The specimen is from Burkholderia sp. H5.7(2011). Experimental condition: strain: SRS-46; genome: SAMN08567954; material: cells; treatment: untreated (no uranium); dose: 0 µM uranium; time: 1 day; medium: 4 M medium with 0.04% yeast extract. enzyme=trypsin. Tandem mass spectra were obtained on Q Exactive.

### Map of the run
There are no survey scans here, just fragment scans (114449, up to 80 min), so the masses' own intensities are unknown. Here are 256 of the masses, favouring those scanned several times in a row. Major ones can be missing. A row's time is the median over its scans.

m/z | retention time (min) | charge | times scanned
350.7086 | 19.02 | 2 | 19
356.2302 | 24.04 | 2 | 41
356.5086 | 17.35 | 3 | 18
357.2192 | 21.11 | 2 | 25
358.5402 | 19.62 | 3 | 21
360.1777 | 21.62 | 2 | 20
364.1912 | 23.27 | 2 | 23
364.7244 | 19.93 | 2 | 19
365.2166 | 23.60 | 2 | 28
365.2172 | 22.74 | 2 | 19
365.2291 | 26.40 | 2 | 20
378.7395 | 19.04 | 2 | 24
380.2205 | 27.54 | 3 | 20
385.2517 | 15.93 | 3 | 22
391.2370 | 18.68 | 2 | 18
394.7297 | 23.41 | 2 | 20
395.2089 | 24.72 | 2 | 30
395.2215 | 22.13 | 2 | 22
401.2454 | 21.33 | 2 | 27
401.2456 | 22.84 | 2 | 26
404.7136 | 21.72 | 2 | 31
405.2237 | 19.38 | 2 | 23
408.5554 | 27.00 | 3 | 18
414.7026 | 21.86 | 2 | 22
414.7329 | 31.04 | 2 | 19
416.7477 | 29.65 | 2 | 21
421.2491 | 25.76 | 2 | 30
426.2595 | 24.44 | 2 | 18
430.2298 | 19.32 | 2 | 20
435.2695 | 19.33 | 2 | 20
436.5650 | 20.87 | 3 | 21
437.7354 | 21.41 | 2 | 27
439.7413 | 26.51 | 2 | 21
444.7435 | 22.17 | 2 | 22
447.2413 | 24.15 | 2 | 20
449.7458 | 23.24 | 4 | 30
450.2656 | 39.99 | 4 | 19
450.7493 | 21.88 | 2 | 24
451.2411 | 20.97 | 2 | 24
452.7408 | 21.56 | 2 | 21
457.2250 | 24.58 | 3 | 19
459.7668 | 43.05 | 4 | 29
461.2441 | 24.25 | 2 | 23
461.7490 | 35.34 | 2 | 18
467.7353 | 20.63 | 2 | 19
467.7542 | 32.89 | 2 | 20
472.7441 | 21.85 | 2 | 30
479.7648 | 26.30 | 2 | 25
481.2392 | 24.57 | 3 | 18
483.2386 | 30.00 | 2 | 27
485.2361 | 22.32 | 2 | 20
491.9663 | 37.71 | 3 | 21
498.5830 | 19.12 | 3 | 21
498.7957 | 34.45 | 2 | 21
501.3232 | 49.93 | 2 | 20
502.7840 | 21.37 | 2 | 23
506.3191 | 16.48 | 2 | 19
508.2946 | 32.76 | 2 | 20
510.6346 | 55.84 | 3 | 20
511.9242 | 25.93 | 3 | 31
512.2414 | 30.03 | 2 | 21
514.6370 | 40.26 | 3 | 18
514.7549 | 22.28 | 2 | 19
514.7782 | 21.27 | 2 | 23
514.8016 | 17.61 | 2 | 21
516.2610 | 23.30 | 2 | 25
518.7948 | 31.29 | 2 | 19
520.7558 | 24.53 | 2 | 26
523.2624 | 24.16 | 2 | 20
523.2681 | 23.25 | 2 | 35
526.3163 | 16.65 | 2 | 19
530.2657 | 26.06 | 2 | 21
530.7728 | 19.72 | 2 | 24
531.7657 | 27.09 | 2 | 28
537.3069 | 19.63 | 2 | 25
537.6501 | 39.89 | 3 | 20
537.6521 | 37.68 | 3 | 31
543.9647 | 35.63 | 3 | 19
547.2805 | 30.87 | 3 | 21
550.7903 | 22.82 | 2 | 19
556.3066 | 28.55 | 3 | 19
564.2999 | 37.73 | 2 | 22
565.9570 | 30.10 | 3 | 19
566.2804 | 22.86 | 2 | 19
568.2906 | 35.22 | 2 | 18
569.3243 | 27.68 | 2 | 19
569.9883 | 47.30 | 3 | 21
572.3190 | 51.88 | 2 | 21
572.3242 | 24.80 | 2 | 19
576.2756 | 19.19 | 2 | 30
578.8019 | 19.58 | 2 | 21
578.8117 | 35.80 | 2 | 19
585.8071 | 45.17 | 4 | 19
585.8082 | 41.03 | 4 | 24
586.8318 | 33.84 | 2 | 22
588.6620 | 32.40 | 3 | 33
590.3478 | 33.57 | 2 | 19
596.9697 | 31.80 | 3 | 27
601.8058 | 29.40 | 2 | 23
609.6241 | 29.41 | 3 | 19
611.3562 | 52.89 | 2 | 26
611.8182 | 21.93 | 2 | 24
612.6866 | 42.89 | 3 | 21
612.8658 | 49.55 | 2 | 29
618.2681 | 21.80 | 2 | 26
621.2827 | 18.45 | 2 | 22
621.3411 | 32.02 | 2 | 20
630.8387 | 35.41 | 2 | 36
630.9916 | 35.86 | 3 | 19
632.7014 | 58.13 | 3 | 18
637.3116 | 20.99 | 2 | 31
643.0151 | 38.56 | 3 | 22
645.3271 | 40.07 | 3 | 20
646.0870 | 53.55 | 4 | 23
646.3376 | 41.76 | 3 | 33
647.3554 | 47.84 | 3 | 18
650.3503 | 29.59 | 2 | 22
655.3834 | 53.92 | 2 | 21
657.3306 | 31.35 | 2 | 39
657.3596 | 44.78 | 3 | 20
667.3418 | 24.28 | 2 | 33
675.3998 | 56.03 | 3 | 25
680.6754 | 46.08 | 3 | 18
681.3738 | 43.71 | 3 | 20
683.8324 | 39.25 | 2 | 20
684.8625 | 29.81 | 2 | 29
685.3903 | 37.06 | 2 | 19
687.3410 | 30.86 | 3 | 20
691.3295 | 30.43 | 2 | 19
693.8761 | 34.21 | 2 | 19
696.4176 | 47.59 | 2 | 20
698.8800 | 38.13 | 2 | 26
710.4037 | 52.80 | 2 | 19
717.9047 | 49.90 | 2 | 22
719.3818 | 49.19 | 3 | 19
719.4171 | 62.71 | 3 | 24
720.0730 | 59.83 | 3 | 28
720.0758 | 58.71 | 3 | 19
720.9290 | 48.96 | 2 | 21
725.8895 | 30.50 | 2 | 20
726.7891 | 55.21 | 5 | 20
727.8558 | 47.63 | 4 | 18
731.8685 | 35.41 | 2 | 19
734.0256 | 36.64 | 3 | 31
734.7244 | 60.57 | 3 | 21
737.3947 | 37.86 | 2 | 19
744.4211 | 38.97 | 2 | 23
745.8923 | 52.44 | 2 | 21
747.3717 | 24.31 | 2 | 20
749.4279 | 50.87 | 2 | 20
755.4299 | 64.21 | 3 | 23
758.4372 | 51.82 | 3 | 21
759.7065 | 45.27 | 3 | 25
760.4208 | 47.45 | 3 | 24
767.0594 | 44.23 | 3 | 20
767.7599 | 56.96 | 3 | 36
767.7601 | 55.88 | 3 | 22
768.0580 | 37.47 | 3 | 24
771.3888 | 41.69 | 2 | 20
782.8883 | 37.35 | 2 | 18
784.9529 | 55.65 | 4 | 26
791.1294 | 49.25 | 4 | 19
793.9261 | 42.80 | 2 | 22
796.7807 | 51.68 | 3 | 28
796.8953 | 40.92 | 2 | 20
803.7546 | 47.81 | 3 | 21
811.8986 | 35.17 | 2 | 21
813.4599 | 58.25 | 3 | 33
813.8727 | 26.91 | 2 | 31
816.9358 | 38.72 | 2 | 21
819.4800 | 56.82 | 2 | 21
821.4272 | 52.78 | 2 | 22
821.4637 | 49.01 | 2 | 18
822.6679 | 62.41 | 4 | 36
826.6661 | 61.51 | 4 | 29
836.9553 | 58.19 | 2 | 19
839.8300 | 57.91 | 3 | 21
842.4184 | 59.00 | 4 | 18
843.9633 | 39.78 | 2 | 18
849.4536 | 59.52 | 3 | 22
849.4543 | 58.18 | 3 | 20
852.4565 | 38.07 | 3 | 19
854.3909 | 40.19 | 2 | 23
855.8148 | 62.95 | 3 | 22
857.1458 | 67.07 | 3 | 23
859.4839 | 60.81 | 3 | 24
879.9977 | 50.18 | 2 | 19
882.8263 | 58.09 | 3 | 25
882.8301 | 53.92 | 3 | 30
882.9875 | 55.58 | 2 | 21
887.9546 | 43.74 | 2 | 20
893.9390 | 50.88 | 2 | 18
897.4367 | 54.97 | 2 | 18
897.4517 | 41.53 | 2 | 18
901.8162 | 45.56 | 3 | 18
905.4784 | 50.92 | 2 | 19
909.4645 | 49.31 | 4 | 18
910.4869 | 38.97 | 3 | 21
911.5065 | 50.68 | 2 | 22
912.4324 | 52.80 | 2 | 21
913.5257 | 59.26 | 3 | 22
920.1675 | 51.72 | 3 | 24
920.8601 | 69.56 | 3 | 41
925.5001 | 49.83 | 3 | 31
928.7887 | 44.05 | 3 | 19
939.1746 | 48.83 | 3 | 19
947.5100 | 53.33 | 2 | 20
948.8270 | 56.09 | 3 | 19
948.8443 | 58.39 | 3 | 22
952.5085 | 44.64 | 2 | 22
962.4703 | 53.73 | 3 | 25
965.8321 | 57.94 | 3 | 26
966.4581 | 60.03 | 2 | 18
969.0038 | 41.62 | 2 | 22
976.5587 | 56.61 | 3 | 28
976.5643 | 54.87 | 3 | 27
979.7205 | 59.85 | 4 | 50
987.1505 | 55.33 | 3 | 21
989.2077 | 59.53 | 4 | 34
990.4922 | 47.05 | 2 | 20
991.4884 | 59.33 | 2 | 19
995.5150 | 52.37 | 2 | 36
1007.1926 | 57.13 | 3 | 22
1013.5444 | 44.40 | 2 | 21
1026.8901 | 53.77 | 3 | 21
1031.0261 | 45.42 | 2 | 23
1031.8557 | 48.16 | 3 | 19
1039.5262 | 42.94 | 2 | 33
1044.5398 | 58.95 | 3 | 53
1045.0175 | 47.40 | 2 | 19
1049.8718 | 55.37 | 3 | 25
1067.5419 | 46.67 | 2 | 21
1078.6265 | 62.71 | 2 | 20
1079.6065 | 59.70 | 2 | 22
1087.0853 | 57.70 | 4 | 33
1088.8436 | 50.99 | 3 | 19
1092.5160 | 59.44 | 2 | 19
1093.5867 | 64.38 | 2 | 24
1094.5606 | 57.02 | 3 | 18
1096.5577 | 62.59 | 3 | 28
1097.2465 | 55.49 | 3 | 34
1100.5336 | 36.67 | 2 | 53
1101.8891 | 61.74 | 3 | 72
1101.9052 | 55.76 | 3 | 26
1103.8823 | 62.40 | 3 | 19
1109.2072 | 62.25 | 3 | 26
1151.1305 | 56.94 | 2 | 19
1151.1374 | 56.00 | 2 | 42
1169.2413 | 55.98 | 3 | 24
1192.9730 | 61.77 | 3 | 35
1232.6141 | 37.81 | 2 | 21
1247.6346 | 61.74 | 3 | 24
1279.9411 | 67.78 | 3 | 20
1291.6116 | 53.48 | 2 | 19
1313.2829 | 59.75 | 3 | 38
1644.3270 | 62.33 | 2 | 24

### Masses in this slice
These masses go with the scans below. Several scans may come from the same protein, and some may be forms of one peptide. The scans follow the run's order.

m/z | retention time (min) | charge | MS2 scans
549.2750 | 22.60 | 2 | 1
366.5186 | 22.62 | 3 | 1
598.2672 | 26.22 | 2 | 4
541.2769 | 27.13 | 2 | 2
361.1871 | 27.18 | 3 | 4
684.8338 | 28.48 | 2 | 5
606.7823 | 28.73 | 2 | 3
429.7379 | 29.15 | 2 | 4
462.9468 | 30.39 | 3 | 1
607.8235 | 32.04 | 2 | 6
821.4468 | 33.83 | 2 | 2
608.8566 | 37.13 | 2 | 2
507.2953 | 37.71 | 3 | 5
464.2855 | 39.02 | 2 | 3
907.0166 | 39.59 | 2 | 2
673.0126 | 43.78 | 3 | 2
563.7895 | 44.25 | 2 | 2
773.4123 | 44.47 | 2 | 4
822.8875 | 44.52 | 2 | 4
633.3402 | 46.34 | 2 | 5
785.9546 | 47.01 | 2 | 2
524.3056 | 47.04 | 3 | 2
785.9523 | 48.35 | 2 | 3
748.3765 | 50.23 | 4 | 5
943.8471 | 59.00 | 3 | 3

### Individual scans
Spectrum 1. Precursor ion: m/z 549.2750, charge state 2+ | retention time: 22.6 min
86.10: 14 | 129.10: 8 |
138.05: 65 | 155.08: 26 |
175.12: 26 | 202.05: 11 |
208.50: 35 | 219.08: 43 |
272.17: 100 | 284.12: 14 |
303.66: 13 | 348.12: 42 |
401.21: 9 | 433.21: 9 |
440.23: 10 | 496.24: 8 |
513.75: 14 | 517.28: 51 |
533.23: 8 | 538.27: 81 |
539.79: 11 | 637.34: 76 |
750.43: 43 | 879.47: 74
Ranking:
- AM[Oxidation]EIVHEPR - 0.99
Fragment matches: 86.10 = imm L/I, 155.08 = b2-CH4SO+, 175.12 = y1+, 219.08 = b2+, 272.17 = y2+, 284.12 = b3-CH4SO+, 348.12 = b3+, 401.21 = y3+, 513.75 = y8++, 517.28 = prec-CH4SO++, 538.27 = y4+, 637.34 = y5+, 750.43 = y6+, 879.47 = y7+

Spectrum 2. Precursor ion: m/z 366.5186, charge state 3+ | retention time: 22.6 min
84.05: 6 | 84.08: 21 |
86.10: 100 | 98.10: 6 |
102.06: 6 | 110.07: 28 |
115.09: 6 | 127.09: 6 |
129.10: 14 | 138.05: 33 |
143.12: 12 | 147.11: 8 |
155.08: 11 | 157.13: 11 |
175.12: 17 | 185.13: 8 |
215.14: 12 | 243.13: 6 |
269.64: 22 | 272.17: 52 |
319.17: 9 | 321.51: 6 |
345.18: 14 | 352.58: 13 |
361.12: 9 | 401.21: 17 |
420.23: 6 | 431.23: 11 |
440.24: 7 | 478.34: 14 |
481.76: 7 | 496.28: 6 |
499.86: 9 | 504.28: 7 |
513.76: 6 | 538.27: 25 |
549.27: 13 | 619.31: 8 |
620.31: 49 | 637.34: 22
The same neutral mass as scan 1, in a different charge state and at about the same time. Recurring here: that scan's y1+, y2+, y3+, y4+, y5+ and y8++.
Ranking:
- AM[Oxidation]EIVHEPR - 0.99
Fragment matches: 84.05 = imm E-H2O, 86.10 = imm L/I, 102.06 = imm E, 110.07 = imm H, 155.08 = b2-CH4SO+, 175.12 = y1+, 215.14 = EI-CO internal, 243.13 = EI internal, 269.64 = y4++, 272.17 = y2+, 319.17 = y5++, 345.18 = prec-CH4SO+++, 401.21 = y3+, 431.23 = y7-H2O++, 440.24 = y7++, 481.76 = y8-CH4SO++, 496.28 = b5-CH4SO+, 513.76 = y8++, 538.27 = y4+, 549.27 = prec++, 637.34 = y5+

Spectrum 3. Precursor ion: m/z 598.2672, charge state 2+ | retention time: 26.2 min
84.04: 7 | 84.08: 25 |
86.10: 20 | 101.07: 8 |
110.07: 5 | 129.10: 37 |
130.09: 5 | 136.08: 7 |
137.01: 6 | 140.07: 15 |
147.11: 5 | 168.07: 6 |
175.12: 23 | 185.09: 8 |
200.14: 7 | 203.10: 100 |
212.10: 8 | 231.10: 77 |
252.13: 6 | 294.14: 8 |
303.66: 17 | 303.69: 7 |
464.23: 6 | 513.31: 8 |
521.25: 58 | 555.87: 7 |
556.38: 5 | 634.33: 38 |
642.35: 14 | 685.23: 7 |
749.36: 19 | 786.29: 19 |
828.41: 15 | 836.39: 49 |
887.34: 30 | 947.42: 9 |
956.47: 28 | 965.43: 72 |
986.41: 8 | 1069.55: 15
Ranking:
- TEESDLGGTMR - 0.99
Fragment matches: 84.04 = imm E-H2O, 86.10 = imm L/I, 175.12 = y1+, 203.10 = a2+, 231.10 = b2+, 464.23 = y4+, 521.25 = y5+, 634.33 = y6+, 749.36 = y7+, 836.39 = y8+, 947.42 = y9-H2O+, 965.43 = y9+

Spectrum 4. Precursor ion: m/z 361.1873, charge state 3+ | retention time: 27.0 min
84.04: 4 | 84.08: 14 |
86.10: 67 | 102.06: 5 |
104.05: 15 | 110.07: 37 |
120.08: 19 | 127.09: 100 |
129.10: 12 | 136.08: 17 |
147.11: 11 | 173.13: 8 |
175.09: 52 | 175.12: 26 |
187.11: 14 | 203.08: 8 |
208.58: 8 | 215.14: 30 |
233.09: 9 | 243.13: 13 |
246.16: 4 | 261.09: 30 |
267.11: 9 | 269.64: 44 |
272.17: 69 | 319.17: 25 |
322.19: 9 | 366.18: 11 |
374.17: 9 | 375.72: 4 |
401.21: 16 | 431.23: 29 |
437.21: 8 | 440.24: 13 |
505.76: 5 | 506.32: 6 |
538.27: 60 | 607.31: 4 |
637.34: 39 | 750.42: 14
Relative to scan 2, the neutral mass is about 15.99 Da lighter. Recurring here: scan 2's y1+, y2+, y3+, y4+, y4++, y5+, y5++ and y7++. Shifted by that mass, divided by the ion's charge: that scan's y8++ to 505.76.
Ranking:
- AMEIVHEPR - 0.99
Fragment matches: 84.04 = imm E-H2O, 86.10 = imm L/I, 102.06 = imm E, 104.05 = imm M, 110.07 = imm H, 175.09 = a2+, 175.12 = y1+, 203.08 = b2+, 215.14 = EI-CO internal, 233.09 = ME-CO internal, 243.13 = EI internal, 261.09 = ME internal, 267.11 = HE internal, 269.64 = y4++, 272.17 = y2+, 319.17 = y5++, 366.18 = VHE internal, 374.17 = MEI internal, 375.72 = y6++, 401.21 = y3+, 431.23 = y7-H2O++, 440.24 = y7++, 505.76 = y8++, 538.27 = y4+, 637.34 = y5+, 750.42 = y6+

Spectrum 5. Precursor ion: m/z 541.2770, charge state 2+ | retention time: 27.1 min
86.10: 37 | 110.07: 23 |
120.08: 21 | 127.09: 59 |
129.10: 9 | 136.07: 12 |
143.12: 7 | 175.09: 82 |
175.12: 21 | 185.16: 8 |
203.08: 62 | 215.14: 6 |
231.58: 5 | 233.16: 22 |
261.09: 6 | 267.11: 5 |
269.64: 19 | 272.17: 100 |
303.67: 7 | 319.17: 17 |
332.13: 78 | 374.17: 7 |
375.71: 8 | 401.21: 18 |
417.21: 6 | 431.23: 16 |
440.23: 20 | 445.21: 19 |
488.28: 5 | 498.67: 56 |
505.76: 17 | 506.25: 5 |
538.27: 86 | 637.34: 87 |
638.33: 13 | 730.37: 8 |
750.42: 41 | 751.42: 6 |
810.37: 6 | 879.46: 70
The same neutral mass as scan 4, at another charge and at about the same time. Shared peaks include that scan's y4+, y4++, y5+, y5++, y6+, y6++, y7++ and y8++.
Ranking:
- AMEIVHEPR - 0.99
Fragment matches: 86.10 = imm L/I, 110.07 = imm H, 175.09 = a2+, 175.12 = y1+, 203.08 = b2+, 261.09 = ME internal, 267.11 = HE internal, 269.64 = y4++, 272.17 = y2+, 319.17 = y5++, 332.13 = b3+, 374.17 = MEI internal, 375.71 = y6++, 401.21 = y3+, 417.21 = a4+, 431.23 = y7-H2O++, 440.23 = y7++, 445.21 = b4+, 505.76 = y8++, 538.27 = y4+, 637.34 = y5+, 750.42 = y6+, 810.37 = b7+, 879.46 = y7+

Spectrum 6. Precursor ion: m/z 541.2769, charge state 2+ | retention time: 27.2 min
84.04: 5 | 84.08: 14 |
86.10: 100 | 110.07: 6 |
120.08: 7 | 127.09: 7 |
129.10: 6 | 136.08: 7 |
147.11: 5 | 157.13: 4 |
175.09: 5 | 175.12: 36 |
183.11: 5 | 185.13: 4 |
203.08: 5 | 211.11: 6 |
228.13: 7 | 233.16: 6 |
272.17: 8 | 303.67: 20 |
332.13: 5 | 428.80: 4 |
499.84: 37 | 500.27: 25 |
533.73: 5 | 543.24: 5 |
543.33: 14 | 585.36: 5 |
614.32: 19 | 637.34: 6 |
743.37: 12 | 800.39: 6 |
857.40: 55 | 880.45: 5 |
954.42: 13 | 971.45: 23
The same precursor as scan 5 and at about the same time. Shared peaks include that scan's b2+, b3+, y1+, y2+ and y5+.
Ranking:
- AMEIVHEPR - 0.95
Fragment matches: 84.04 = imm E-H2O, 86.10 = imm L/I, 110.07 = imm H, 175.09 = a2+, 175.12 = y1+, 203.08 = b2+, 272.17 = y2+, 332.13 = b3+, 637.34 = y5+

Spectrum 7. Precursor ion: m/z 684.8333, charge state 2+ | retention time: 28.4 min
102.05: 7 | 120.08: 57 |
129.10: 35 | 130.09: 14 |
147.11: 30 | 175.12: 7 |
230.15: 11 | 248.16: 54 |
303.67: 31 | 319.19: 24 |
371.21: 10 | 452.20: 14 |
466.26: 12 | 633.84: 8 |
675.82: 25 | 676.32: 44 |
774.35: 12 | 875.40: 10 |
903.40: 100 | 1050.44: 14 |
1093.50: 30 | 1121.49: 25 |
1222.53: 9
Ranking:
- RVDTC[Carbamidomethyl]AAEFATK - 0.99
Fragment matches: 102.05 = imm E, 120.08 = imm F, 129.10 = y1-H2O+, 130.09 = y1-NH3+, 147.11 = y1+, 230.15 = y2-H2O+, 248.16 = y2+, 319.19 = y3+, 371.21 = b3+, 452.20 = b8++, 466.26 = y4+, 675.82 = prec-H2O++, 676.32 = prec-NH3++, 774.35 = b7+, 875.40 = a8+, 903.40 = b8+, 1050.44 = b9+, 1093.50 = a10+, 1121.49 = b10+, 1222.53 = b11+

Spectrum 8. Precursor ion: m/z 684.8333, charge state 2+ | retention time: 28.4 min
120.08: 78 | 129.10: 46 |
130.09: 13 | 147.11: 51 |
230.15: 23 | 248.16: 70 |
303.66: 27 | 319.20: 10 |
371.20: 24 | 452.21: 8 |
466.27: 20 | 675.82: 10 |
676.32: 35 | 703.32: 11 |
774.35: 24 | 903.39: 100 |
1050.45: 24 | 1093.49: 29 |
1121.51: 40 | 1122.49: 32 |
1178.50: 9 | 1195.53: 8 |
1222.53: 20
Same precursor as scan 7 and at about the same time. The peaks in common include that scan's b8++, b9+, b10+, b11+, y1+, y2+, y3+ and y4+.
Ranking:
- RVDTC[Carbamidomethyl]AAEFATK - 0.99
Fragment matches: 120.08 = imm F, 129.10 = y1-H2O+, 130.09 = y1-NH3+, 147.11 = y1+, 230.15 = y2-H2O+, 248.16 = y2+, 319.20 = y3+, 371.20 = b3+, 452.21 = b8++, 466.27 = y4+, 675.82 = prec-H2O++, 676.32 = prec-NH3++, 703.32 = b6+, 774.35 = b7+, 903.39 = b8+, 1050.45 = b9+, 1121.51 = b10+, 1195.53 = y11-NH3+, 1222.53 = b11+

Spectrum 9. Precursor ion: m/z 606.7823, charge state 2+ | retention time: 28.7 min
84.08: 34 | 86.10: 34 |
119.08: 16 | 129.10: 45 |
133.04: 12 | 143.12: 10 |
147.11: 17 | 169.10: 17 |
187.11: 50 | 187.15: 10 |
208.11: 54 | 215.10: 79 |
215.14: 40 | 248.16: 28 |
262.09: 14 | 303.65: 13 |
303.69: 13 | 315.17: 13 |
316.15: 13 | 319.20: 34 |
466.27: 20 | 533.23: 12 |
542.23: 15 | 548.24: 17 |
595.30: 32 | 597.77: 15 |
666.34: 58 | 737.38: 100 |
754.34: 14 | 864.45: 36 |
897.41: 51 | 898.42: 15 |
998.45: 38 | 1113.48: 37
Compared with scan 7, the neutral mass is about 156.10 Da lighter. Shared peaks include scan 7's y1+, y2+, y3+ and y4+. Shifted by that mass: scan 7's b3+ to 215.10 (b2+ here).
Ranking:
- VDTC[Carbamidomethyl]AAEFATK - 0.99
Fragment matches: 84.08 = imm K-NH3, 129.10 = y1-H2O+, 133.04 = imm C(cam), 147.11 = y1+, 187.11 = a2+, 215.10 = b2+, 248.16 = y2+, 262.09 = TC[Carbamidomethyl] internal, 316.15 = b3+, 319.20 = y3+, 466.27 = y4+, 548.24 = y10-H2O++, 595.30 = y5+, 597.77 = prec-H2O++, 666.34 = y6+, 737.38 = y7+, 897.41 = y8+, 998.45 = y9+, 1113.48 = y10+

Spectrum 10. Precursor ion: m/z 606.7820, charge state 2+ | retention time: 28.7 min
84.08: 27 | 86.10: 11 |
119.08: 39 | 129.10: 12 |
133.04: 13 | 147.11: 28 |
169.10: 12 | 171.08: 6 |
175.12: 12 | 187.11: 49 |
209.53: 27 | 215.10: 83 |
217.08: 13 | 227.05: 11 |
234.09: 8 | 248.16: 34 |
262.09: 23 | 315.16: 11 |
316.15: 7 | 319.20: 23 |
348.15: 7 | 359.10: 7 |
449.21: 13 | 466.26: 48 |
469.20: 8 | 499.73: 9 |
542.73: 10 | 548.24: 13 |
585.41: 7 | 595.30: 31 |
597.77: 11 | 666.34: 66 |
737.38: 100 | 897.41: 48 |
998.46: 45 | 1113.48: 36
Same precursor as scan 9 and at about the same time. The peaks in common include scan 9's y3+, y4+, y5+, y6+, y7+, y8+, y9+ and y10+.
Ranking:
- VDTC[Carbamidomethyl]AAEFATK - 0.99
Fragment matches: 84.08 = imm K-NH3, 129.10 = y1-H2O+, 133.04 = imm C(cam), 147.11 = y1+, 187.11 = a2+, 215.10 = b2+, 217.08 = DT internal, 234.09 = TC[Carbamidomethyl]-CO internal, 248.16 = y2+, 262.09 = TC[Carbamidomethyl] internal, 316.15 = b3+, 319.20 = y3+, 348.15 = AEF internal, 449.21 = y8++, 466.26 = y4+, 499.73 = y9++, 548.24 = y10-H2O++, 595.30 = y5+, 597.77 = prec-H2O++, 666.34 = y6+, 737.38 = y7+, 897.41 = y8+, 998.46 = y9+, 1113.48 = y10+

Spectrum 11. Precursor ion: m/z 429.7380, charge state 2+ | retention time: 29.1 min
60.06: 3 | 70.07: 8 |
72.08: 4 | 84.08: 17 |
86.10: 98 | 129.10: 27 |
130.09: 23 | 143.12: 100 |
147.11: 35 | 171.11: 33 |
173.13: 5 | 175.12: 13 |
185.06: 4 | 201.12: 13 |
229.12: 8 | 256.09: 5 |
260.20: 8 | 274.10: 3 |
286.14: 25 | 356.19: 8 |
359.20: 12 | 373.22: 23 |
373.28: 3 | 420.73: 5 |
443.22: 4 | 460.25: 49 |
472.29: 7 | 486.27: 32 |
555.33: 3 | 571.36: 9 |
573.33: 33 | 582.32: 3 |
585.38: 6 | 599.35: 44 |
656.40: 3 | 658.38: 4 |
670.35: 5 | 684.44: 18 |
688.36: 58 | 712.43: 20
Ranking:
- GLDLSPTR - 0.98
Fragment matches: 70.07 = imm P, 86.10 = imm L/I, 143.12 = a2+, 171.11 = b2+, 173.13 = LS-CO internal, 175.12 = y1+, 201.12 = LS internal, 229.12 = LD internal, 286.14 = b3+, 356.19 = y3-NH3+, 373.22 = y3+, 420.73 = prec-H2O++, 443.22 = y4-NH3+, 460.25 = y4+, 555.33 = y5-H2O+, 573.33 = y5+, 670.35 = y6-H2O+, 688.36 = y6+

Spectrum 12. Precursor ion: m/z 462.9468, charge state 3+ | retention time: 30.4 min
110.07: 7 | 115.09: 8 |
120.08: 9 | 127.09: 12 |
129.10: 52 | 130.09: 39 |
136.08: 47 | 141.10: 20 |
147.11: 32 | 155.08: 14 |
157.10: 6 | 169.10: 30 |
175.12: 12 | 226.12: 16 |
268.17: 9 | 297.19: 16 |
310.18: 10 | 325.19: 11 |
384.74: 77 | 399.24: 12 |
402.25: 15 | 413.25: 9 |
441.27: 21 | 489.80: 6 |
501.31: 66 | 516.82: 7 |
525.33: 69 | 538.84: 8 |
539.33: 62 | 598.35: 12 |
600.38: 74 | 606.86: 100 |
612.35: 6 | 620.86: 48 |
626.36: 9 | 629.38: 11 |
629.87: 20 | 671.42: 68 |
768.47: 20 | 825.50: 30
Ranking:
- RLELNVRPVYK - 0.50
- RIELNVRPVYK - 0.50
Fragment matches for the first candidate: 127.09 = b2-NH3++, 129.10 = y1-H2O+, 130.09 = y1-NH3+, 136.08 = imm Y, 147.11 = y1+, 310.18 = y2+, 399.24 = b3+, 441.27 = b7++, 489.80 = b8++, 539.33 = b9++, 606.86 = y10-H2O++, 612.35 = b10-NH3++, 620.86 = b10++, 626.36 = b5+
Likely also present: VGPAVVNIR, charge 2, m/z 462.79; its peaks: 157.10 = b2+, 175.12 = y1+, 325.19 = b4+, 402.25 = y3+, 501.31 = y4+, 600.38 = y5+, 671.42 = y6+, 768.47 = y7+, 825.50 = y8+

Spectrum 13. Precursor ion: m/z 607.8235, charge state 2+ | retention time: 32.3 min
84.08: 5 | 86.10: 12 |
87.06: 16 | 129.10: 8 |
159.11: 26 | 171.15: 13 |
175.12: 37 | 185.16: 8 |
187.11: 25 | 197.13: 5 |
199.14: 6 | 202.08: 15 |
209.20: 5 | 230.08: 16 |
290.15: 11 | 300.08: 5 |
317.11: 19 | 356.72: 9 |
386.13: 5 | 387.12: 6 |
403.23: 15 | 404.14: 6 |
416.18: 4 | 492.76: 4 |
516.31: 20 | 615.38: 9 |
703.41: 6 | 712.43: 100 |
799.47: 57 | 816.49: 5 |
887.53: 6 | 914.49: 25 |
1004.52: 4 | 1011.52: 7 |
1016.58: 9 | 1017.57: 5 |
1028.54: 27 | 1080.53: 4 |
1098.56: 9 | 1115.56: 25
Ranking:
- VSNDSPVLLDR - 0.99
Fragment matches: 86.10 = imm L/I, 87.06 = imm N, 159.11 = a2+, 175.12 = y1+, 187.11 = b2+, 197.13 = PV internal, 202.08 = SN internal, 230.08 = ND internal, 290.15 = y2+, 317.11 = SND internal, 356.72 = y6++, 403.23 = y3+, 404.14 = SNDS internal, 416.18 = b4+, 516.31 = y4+, 615.38 = y5+, 712.43 = y6+, 799.47 = y7+, 914.49 = y8+, 1011.52 = y9-NH3+, 1028.54 = y9+, 1115.56 = y10+

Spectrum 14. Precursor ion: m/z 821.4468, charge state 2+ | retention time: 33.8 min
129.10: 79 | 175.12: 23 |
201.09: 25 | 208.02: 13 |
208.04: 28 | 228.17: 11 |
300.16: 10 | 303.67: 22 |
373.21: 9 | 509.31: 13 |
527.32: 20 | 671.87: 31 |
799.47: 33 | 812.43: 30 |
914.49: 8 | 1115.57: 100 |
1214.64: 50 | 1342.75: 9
Against scan 13, the neutral mass is about 427.25 Da heavier. The peaks in common include scan 13's y1+, y7+, y8+ and y10+.
Ranking:
- EAVKVSNDSPVLLDR - 0.99
Fragment matches: 175.12 = y1+, 201.09 = b2+, 228.17 = VK internal, 300.16 = b3+, 509.31 = b5-H2O+, 527.32 = b5+, 671.87 = y12++, 799.47 = y7+, 914.49 = y8+, 1115.57 = y10+, 1214.64 = y11+

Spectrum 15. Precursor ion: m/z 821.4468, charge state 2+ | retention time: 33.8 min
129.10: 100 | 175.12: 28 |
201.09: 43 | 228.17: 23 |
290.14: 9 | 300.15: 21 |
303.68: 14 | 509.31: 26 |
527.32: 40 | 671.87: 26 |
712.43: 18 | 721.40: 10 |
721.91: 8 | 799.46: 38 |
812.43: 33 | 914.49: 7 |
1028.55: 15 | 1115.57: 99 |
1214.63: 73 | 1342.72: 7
Same precursor as scan 14 and at about the same time. Recurring here: scan 14's b3+, b5+, y1+, y7+, y8+, y10+, y11+ and y12++.
Ranking:
- EAVKVSNDSPVLLDR - 0.99
Fragment matches: 175.12 = y1+, 201.09 = b2+, 228.17 = VK internal, 290.14 = y2+, 300.15 = b3+, 509.31 = b5-H2O+, 527.32 = b5+, 671.87 = y12++, 712.43 = y6+, 721.40 = y13++, 799.46 = y7+, 812.43 = prec-H2O++, 914.49 = y8+, 1028.55 = y9+, 1115.57 = y10+, 1214.63 = y11+, 1342.72 = y12+

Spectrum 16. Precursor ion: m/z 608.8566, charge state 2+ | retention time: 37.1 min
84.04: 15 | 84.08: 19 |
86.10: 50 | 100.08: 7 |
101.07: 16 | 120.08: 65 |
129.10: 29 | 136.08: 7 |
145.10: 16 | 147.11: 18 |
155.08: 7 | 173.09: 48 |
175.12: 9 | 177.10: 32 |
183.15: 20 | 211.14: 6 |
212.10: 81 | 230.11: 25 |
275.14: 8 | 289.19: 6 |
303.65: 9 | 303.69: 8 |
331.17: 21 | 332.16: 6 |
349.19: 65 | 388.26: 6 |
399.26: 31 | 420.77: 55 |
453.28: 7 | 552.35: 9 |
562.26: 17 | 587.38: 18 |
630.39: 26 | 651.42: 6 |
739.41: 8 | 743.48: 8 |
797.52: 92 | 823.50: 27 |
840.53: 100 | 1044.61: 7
Ranking:
- ATGFPIAK[Carbamyl]VAAK - 0.90
Fragment matches: 84.08 = imm K-NH3, 86.10 = imm L/I, 120.08 = imm F, 129.10 = y1-H2O+, 145.10 = a2+, 147.11 = y1+, 155.08 = b2-H2O+, 173.09 = b2+, 183.15 = PI-CO internal, 211.14 = PI internal, 212.10 = b3-H2O+, 230.11 = b3+, 289.19 = y3+, 388.26 = y4+, 420.77 = y8++, 453.28 = PIAK[Carbamyl] internal, 552.35 = PIAK[Carbamyl]V internal, 630.39 = y6+, 743.48 = y7+, 823.50 = y8-NH3+, 840.53 = y8+, 1044.61 = y10+

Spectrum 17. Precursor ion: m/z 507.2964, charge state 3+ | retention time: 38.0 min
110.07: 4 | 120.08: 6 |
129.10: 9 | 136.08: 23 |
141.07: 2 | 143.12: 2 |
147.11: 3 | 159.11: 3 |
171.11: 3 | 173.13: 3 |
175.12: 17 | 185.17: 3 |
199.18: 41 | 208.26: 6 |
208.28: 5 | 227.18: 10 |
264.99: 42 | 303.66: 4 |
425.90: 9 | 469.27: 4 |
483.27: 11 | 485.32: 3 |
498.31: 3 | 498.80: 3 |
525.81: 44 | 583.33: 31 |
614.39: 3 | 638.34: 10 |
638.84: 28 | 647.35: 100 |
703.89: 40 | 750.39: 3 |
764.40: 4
Ranking:
- LLQDLGLRQPPNR - 0.99
Fragment matches: 143.12 = LG-CO internal, 171.11 = LG internal, 175.12 = y1+, 199.18 = a2+, 227.18 = b2+, 469.27 = y8++, 483.27 = y4+, 525.81 = y9++, 583.33 = y10++, 638.34 = y11-H2O++, 638.84 = y11-NH3++, 647.35 = y11++, 703.89 = y12++, 750.39 = y6-NH3+

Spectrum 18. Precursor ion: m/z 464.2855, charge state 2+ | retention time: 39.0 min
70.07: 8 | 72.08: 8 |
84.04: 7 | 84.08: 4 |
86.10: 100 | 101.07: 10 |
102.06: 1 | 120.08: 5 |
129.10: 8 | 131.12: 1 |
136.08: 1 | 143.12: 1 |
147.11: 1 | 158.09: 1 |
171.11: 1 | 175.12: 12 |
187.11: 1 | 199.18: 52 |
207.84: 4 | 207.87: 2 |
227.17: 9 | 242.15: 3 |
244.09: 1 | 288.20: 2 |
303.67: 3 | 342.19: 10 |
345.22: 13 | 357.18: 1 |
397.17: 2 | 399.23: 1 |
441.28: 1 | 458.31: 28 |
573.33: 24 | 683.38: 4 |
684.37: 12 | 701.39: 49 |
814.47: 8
Ranking:
- LLQDLGLR - 0.99
Fragment matches: 84.04 = imm Q-NH3, 86.10 = imm L/I, 101.07 = imm Q, 143.12 = LG-CO internal, 158.09 = y1-NH3+, 171.11 = LG internal, 175.12 = y1+, 199.18 = a2+, 227.17 = b2+, 242.15 = LQ internal, 244.09 = QD internal, 288.20 = y2+, 342.19 = y6-H2O++, 345.22 = y3+, 357.18 = LQD internal, 399.23 = y7-NH3++, 441.28 = y4-NH3+, 458.31 = y4+, 573.33 = y5+, 683.38 = y6-H2O+, 684.37 = y6-NH3+, 701.39 = y6+, 814.47 = y7+

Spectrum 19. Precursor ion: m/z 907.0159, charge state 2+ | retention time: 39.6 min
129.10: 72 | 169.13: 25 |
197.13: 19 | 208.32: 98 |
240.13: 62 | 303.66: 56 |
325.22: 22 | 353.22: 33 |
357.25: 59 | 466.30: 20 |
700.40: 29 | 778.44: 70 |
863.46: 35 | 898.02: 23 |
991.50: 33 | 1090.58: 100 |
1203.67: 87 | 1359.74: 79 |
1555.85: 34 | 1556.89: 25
Ranking:
- EKPVGVIVQYGGQTPLK - 0.90
Fragment matches: 129.10 = y1-H2O+, 169.13 = PV-CO internal, 197.13 = PV internal, 240.13 = b2-H2O+, 325.22 = KPV internal, 353.22 = PVGV internal, 357.25 = y3+, 466.30 = PVGVI internal, 700.40 = y7+, 778.44 = y15++, 863.46 = y8+, 898.02 = prec-H2O++, 991.50 = y9+, 1090.58 = y10+, 1203.67 = y11+, 1359.74 = y13+, 1555.85 = y15+

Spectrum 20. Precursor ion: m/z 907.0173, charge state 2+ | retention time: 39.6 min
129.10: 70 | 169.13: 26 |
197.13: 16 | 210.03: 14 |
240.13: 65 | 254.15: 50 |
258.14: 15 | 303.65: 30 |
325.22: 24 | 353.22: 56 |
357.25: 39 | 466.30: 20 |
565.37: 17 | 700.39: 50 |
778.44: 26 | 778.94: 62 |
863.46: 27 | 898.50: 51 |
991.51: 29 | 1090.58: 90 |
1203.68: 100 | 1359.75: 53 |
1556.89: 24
The same precursor as scan 19 and at about the same time. The peaks in common include scan 19's y7+, y8+, y9+, y10+, y13+ and y15++.
Ranking:
- EKPVGVIVQYGGQTPLK - 0.99
Fragment matches: 129.10 = y1-H2O+, 169.13 = PV-CO internal, 197.13 = PV internal, 240.13 = b2-H2O+, 254.15 = PVG internal, 258.14 = b2+, 325.22 = KPV internal, 353.22 = PVGV internal, 466.30 = PVGVI internal, 565.37 = PVGVIV internal, 700.39 = y7+, 778.44 = y15++, 863.46 = y8+, 898.50 = prec-NH3++, 991.51 = y9+, 1090.58 = y10+, 1359.75 = y13+

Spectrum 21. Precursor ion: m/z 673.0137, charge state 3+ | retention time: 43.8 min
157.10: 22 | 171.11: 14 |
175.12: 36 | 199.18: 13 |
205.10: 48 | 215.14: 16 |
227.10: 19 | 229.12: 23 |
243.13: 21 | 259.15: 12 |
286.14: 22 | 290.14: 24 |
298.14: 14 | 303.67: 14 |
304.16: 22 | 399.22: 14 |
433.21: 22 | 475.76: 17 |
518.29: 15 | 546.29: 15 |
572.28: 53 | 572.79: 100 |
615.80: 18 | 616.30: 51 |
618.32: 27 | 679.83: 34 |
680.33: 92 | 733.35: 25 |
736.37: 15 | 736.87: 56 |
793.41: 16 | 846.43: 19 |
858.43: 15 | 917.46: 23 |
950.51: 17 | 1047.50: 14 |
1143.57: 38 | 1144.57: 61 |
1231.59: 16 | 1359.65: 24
Ranking:
- FGVELIGASPEAIDKAEDR - 0.99
Fragment matches: 175.12 = y1+, 205.10 = b2+, 286.14 = GVE internal, 290.14 = y2+, 298.14 = PEA internal, 304.16 = b3+, 399.22 = GVEL internal, 433.21 = b4+, 518.29 = a5+, 546.29 = b5+, 572.28 = y10++, 615.80 = y11++, 618.32 = y5+, 679.83 = y13++, 733.35 = y6+, 736.37 = y14++, 846.43 = y7+, 917.46 = y8+, 1143.57 = y10+

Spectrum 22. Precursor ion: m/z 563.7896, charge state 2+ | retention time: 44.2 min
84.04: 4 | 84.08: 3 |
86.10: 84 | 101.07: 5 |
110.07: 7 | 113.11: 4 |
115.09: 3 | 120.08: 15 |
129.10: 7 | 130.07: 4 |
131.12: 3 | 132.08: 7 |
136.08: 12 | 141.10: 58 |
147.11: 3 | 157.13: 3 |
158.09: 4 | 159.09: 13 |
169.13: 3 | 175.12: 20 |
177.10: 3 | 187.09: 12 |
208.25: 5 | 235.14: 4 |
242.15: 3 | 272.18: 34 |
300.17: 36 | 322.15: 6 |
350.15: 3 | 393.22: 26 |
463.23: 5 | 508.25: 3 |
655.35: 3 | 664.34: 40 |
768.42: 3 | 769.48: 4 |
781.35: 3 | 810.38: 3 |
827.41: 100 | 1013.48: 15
Ranking:
- IWYVGDAFR - 0.99
Fragment matches: 86.10 = imm L/I, 120.08 = imm F, 136.08 = imm Y, 158.09 = y1-NH3+, 159.09 = imm W, 175.12 = y1+, 272.18 = a2+, 300.17 = b2+, 322.15 = WY-CO internal, 350.15 = WY internal, 393.22 = y3+, 463.23 = b3+, 508.25 = y4+, 664.34 = y6+, 810.38 = y7-NH3+, 827.41 = y7+, 1013.48 = y8+

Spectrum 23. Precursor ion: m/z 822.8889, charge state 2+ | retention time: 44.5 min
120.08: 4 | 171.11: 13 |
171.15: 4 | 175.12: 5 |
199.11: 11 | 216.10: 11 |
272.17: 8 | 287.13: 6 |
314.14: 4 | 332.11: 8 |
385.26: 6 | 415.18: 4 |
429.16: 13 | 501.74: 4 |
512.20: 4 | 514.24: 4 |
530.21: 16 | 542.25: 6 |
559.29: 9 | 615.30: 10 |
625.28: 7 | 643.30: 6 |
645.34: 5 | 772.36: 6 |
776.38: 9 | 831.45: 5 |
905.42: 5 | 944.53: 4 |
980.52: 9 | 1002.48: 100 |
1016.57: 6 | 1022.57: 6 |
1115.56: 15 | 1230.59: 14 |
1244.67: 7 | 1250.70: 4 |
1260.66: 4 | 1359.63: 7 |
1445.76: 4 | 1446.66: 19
Ranking:
- TPSEDLPEMMELPR - 0.99
Fragment matches: 171.11 = a2+, 175.12 = y1+, 199.11 = b2+, 272.17 = y2+, 314.14 = PSE internal, 332.11 = SED internal, 385.26 = y3+, 415.18 = b4+, 429.16 = PSED internal, 501.74 = y8++, 512.20 = b5-H2O+, 530.21 = b5+, 542.25 = PSEDL internal, 615.30 = a6+, 625.28 = b6-H2O+, 643.30 = b6+, 645.34 = y5+, 772.36 = y13++, 776.38 = y6+, 905.42 = y7+, 1002.48 = y8+, 1115.56 = y9+, 1230.59 = y10+, 1359.63 = y11+, 1446.66 = y12+

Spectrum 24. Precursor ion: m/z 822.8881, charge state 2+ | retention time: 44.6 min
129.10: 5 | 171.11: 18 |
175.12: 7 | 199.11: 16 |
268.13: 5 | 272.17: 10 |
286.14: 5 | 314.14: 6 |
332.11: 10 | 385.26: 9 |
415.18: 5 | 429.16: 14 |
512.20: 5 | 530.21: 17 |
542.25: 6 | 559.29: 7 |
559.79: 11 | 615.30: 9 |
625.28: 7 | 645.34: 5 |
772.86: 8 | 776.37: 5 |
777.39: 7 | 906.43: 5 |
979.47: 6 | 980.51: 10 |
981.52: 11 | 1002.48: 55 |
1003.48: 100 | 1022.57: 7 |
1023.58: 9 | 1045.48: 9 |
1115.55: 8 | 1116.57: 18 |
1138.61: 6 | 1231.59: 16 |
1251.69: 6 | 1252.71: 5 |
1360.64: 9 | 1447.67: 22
Same precursor as scan 23 and at about the same time. Recurring here: that scan's b5+, y1+, y2+, y3+, y5+, y6+, y8+ and y9+.
Ranking:
- TPSEDLPEMMELPR - 0.99
Fragment matches: 171.11 = a2+, 175.12 = y1+, 199.11 = b2+, 268.13 = b3-H2O+, 272.17 = y2+, 286.14 = b3+, 314.14 = PSE internal, 332.11 = SED internal, 385.26 = y3+, 415.18 = b4+, 429.16 = PSED internal, 512.20 = b5-H2O+, 530.21 = b5+, 542.25 = PSEDL internal, 625.28 = b6-H2O+, 645.34 = y5+, 776.37 = y6+, 1002.48 = y8+, 1115.55 = y9+

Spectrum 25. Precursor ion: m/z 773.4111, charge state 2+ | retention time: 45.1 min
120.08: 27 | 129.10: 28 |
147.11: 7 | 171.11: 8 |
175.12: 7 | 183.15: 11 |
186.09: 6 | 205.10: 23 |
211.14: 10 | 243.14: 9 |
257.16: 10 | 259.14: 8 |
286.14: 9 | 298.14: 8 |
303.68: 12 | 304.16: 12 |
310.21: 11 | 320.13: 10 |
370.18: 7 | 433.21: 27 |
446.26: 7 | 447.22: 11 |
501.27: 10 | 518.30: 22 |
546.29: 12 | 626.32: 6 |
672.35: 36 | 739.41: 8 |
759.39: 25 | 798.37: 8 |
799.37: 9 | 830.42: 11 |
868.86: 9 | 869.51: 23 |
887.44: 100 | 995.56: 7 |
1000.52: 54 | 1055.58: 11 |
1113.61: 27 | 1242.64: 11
Relative to scan 21, this peptide measures about 471.21 Da lighter. Recurring here: scan 21's b2+, b3+, b4+ and b5+. Moved by the same mass: scan 21's y5+ to 147.11 (y1+ here), y10+ to 672.35 (y6+ here).
Ranking:
- FGVELIGASPEAIDK - 0.99
Fragment matches: 120.08 = imm F, 129.10 = y1-H2O+, 147.11 = y1+, 171.11 = IG internal, 205.10 = b2+, 243.14 = EL internal, 286.14 = GVE internal, 298.14 = PEA internal, 304.16 = b3+, 433.21 = b4+, 446.26 = y4+, 518.30 = a5+, 546.29 = b5+, 672.35 = y6+, 759.39 = y7+, 830.42 = y8+, 887.44 = y9+, 1000.52 = y10+, 1113.61 = y11+, 1242.64 = y12+

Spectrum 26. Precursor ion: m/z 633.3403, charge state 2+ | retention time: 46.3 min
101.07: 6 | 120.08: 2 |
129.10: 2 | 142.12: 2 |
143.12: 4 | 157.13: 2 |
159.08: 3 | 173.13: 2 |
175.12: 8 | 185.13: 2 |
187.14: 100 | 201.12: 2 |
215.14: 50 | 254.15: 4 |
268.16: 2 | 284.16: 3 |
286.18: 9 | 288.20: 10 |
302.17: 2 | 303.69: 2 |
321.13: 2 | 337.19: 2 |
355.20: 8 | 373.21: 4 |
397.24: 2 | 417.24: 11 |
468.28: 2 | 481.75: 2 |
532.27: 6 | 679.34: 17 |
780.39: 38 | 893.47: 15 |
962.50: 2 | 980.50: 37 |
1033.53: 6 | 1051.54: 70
Ranking:
- TLASLTFDELR - 0.99
Fragment matches: 120.08 = imm F, 157.13 = LA-CO internal, 159.08 = AS internal, 173.13 = SL-CO internal, 175.12 = y1+, 185.13 = LA internal, 187.14 = a2+, 201.12 = SL internal, 215.14 = b2+, 268.16 = b3-H2O+, 284.16 = SLT-H2O internal, 286.18 = b3+, 288.20 = y2+, 302.17 = SLT internal, 355.20 = b4-H2O+, 373.21 = b4+, 417.24 = y3+, 468.28 = b5-H2O+, 481.75 = y8-H2O++, 532.27 = y4+, 679.34 = y5+, 780.39 = y6+, 893.47 = y7+, 962.50 = y8-H2O+, 980.50 = y8+, 1033.53 = y9-H2O+, 1051.54 = y9+

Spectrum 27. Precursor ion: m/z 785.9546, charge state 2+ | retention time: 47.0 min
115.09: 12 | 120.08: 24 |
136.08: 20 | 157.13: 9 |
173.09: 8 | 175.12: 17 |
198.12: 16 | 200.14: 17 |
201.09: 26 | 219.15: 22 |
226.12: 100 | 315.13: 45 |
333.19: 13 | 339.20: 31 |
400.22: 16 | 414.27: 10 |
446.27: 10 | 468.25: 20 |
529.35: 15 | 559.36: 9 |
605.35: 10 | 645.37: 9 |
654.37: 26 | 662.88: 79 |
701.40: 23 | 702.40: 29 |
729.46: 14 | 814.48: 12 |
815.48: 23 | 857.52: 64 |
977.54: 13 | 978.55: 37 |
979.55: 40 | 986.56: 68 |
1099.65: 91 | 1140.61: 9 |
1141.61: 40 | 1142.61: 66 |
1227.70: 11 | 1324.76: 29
Ranking:
- FVPQLEAGGLIISAR - 0.99
Fragment matches: 120.08 = imm F, 175.12 = y1+, 198.12 = PQ-CO internal, 219.15 = a2+, 226.12 = PQ internal, 333.19 = y3+, 339.20 = PQL internal, 446.27 = y4+, 468.25 = PQLE internal, 559.36 = y5+, 605.35 = y12-H2O++, 654.37 = y13-NH3++, 662.88 = y13++, 729.46 = y7+, 857.52 = y9+, 986.56 = y10+, 1099.65 = y11+, 1227.70 = y12+, 1324.76 = y13+
Likely also present: AENIYYIGDLIQR, charge 2, m/z 784.41; its peaks: 201.09 = b2+, 315.13 = b3+, 529.35 = y4+, 701.40 = y6+, 814.48 = y7+, 977.54 = y8+, 1140.61 = y9+

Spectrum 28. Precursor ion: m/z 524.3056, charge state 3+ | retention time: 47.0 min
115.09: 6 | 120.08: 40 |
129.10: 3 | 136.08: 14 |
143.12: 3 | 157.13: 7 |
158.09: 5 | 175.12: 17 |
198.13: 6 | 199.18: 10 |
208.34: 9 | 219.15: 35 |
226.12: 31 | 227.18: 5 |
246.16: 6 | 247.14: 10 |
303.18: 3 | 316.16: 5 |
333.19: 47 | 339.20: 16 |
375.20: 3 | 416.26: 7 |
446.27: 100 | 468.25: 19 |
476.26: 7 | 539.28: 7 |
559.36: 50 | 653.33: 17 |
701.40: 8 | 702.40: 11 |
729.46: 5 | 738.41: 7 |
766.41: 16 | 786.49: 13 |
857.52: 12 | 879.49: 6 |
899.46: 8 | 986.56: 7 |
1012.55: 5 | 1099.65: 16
The same neutral mass as scan 27, in a different charge state and at about the same time. The peaks in common include scan 27's y1+, y3+, y4+, y5+, y7+, y9+, y10+ and y11+.
Ranking:
- FVPQLEAGGLIISAR - 0.99
Fragment matches: 120.08 = imm F, 158.09 = y1-NH3+, 175.12 = y1+, 198.13 = PQ-CO internal, 199.18 = LI-CO internal, 219.15 = a2+, 226.12 = PQ internal, 227.18 = LI internal, 246.16 = y2+, 247.14 = b2+, 316.16 = y3-NH3+, 333.19 = y3+, 339.20 = PQL internal, 446.27 = y4+, 468.25 = PQLE internal, 539.28 = PQLEA internal, 559.36 = y5+, 729.46 = y7+, 786.49 = y8+, 857.52 = y9+, 899.46 = b9+, 986.56 = y10+, 1012.55 = b10+, 1099.65 = y11+

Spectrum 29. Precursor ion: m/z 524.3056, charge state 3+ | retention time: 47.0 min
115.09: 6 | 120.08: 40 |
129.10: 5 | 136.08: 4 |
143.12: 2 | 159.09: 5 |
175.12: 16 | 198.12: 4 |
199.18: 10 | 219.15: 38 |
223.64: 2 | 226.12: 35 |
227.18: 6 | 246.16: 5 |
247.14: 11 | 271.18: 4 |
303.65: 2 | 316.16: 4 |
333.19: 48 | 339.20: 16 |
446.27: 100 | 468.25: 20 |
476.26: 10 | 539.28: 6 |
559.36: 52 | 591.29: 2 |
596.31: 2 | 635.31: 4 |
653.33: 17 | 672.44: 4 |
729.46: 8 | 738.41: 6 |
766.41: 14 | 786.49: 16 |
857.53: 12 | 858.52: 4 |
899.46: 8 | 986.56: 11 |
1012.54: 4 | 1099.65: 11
The same precursor as scan 28 and at about the same time. Shared peaks include that scan's y3+, y4+, y5+, y7+, y8+, y9+, y10+ and y11+.
Ranking:
- FVPQLEAGGLIISAR - 0.99
Fragment matches: 120.08 = imm F, 175.12 = y1+, 198.12 = PQ-CO internal, 199.18 = LI-CO internal, 219.15 = a2+, 223.64 = y4++, 226.12 = PQ internal, 227.18 = LI internal, 246.16 = y2+, 247.14 = b2+, 271.18 = y5-H2O++, 316.16 = y3-NH3+, 333.19 = y3+, 339.20 = PQL internal, 446.27 = y4+, 468.25 = PQLE internal, 539.28 = PQLEA internal, 559.36 = y5+, 596.31 = PQLEAG internal, 672.44 = y6+, 729.46 = y7+, 786.49 = y8+, 857.53 = y9+, 899.46 = b9+, 986.56 = y10+, 1099.65 = y11+

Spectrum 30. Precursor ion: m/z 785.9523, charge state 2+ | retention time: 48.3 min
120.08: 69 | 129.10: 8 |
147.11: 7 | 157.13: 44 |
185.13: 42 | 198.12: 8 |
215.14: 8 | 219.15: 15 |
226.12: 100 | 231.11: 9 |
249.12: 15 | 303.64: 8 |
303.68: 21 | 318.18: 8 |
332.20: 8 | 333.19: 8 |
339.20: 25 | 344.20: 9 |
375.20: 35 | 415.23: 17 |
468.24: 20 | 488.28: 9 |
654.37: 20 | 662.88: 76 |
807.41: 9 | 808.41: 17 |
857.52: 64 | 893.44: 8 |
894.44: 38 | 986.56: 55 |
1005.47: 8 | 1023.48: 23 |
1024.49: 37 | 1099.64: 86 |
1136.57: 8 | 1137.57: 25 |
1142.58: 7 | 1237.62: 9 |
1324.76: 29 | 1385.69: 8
The same precursor as scan 27. The peaks in common include that scan's y3+, y9+, y10+, y11+, y13+ and y13++.
Ranking:
- FVPQLEAGGLIISAR - 0.90
Fragment matches: 120.08 = imm F, 198.12 = PQ-CO internal, 219.15 = a2+, 226.12 = PQ internal, 333.19 = y3+, 339.20 = PQL internal, 344.20 = b3+, 468.24 = PQLE internal, 654.37 = y13-NH3++, 662.88 = y13++, 857.52 = y9+, 986.56 = y10+, 1099.64 = y11+, 1324.76 = y13+
Likely also present: AIFTLESGFNIGNGK, charge 2, m/z 784.41; its peaks: 147.11 = y1+, 185.13 = b2+, 318.18 = y3+, 332.20 = b3+, 375.20 = y4+, 488.28 = y5+

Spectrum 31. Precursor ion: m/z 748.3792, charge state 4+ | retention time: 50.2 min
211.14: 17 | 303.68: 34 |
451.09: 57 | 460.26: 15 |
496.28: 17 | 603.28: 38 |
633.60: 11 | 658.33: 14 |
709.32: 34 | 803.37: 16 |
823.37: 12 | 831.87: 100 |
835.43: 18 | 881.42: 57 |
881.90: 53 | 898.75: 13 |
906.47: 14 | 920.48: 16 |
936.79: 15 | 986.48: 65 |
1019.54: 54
Ranking:
- LALDLEAHGVPIVGTSPDMIDAAEDRER - 0.90
Fragment matches: 211.14 = PI internal, 460.26 = y3+, 603.28 = y10++, 709.32 = y12++, 803.37 = y14++, 823.37 = y15-NH3++, 831.87 = y15++, 881.42 = y16++, 920.48 = b9+, 986.48 = y18++, 1019.54 = b10+

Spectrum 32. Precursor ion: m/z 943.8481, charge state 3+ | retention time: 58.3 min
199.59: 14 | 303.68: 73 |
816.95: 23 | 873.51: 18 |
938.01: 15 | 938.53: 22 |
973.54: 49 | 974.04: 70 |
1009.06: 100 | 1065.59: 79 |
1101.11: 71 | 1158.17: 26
Ranking:
- AEDEALALAAEIGYPLVVRPSYVLGGR - 0.90
Fragment matches: 816.95 = y15++, 873.51 = y16++, 938.01 = y17++, 973.54 = y18++, 974.04 = y18++ isotope, 1009.06 = y19++, 1065.59 = y20++, 1101.11 = y21++

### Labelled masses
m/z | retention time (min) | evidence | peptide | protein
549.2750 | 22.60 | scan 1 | AM[Oxidation]EIVHEPR | carB
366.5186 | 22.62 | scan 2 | AM[Oxidation]EIVHEPR | carB
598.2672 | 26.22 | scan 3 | TEESDLGGTMR | pyrG
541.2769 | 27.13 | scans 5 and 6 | AMEIVHEPR | carB
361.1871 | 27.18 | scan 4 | AMEIVHEPR | carB
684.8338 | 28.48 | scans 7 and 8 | RVDTC[Carbamidomethyl]AAEFATK | carB
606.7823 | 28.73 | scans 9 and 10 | VDTC[Carbamidomethyl]AAEFATK | carB
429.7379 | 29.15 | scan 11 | GLDLSPTR | carB
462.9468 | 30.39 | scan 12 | RLELNVRPVYK (I or L uncertain) | carB
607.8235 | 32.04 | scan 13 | VSNDSPVLLDR | carB
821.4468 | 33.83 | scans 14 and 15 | EAVKVSNDSPVLLDR | carB
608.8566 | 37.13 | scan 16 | ATGFPIAK[Carbamyl]VAAK | carB
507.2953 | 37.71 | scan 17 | LLQDLGLRQPPNR | carB
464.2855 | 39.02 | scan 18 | LLQDLGLR | carB
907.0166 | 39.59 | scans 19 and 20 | EKPVGVIVQYGGQTPLK | carB
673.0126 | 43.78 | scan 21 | FGVELIGASPEAIDKAEDR | carB
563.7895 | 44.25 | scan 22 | IWYVGDAFR | carB
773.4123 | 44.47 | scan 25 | FGVELIGASPEAIDK | carB
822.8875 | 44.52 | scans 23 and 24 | TPSEDLPEMMELPR | pyrG
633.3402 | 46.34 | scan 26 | TLASLTFDELR | a variant or close relative of carB
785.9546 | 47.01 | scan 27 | FVPQLEAGGLIISAR | pyrG
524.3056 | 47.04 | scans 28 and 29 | FVPQLEAGGLIISAR | pyrG
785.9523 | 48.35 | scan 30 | FVPQLEAGGLIISAR | pyrG
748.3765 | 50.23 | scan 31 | LALDLEAHGVPIVGTSPDMIDAAEDRER | carB
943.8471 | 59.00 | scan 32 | AEDEALALAAEIGYPLVVRPSYVLGGR | carB

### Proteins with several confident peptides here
- Scans 1, 2, 4, 5, 6, 7, 8, 9, 10, 11, 12, 13, 14, 15, 16, 17, 18, 19, 20, 21, 22, 25, 26, 31 and 32: 17 peptides of Carbamoyl phosphate synthase large chain (carB, A0AB74DFV7, Burkholderia ubonensis) or of its close relatives.
- Scans 3, 23, 24, 27, 28, 29 and 30: 3 peptides of CTP synthase (pyrG, A0AA89CH37, Burkholderia cepacia). These scans cover residues 434-444 and 480-508 of its 552 residues.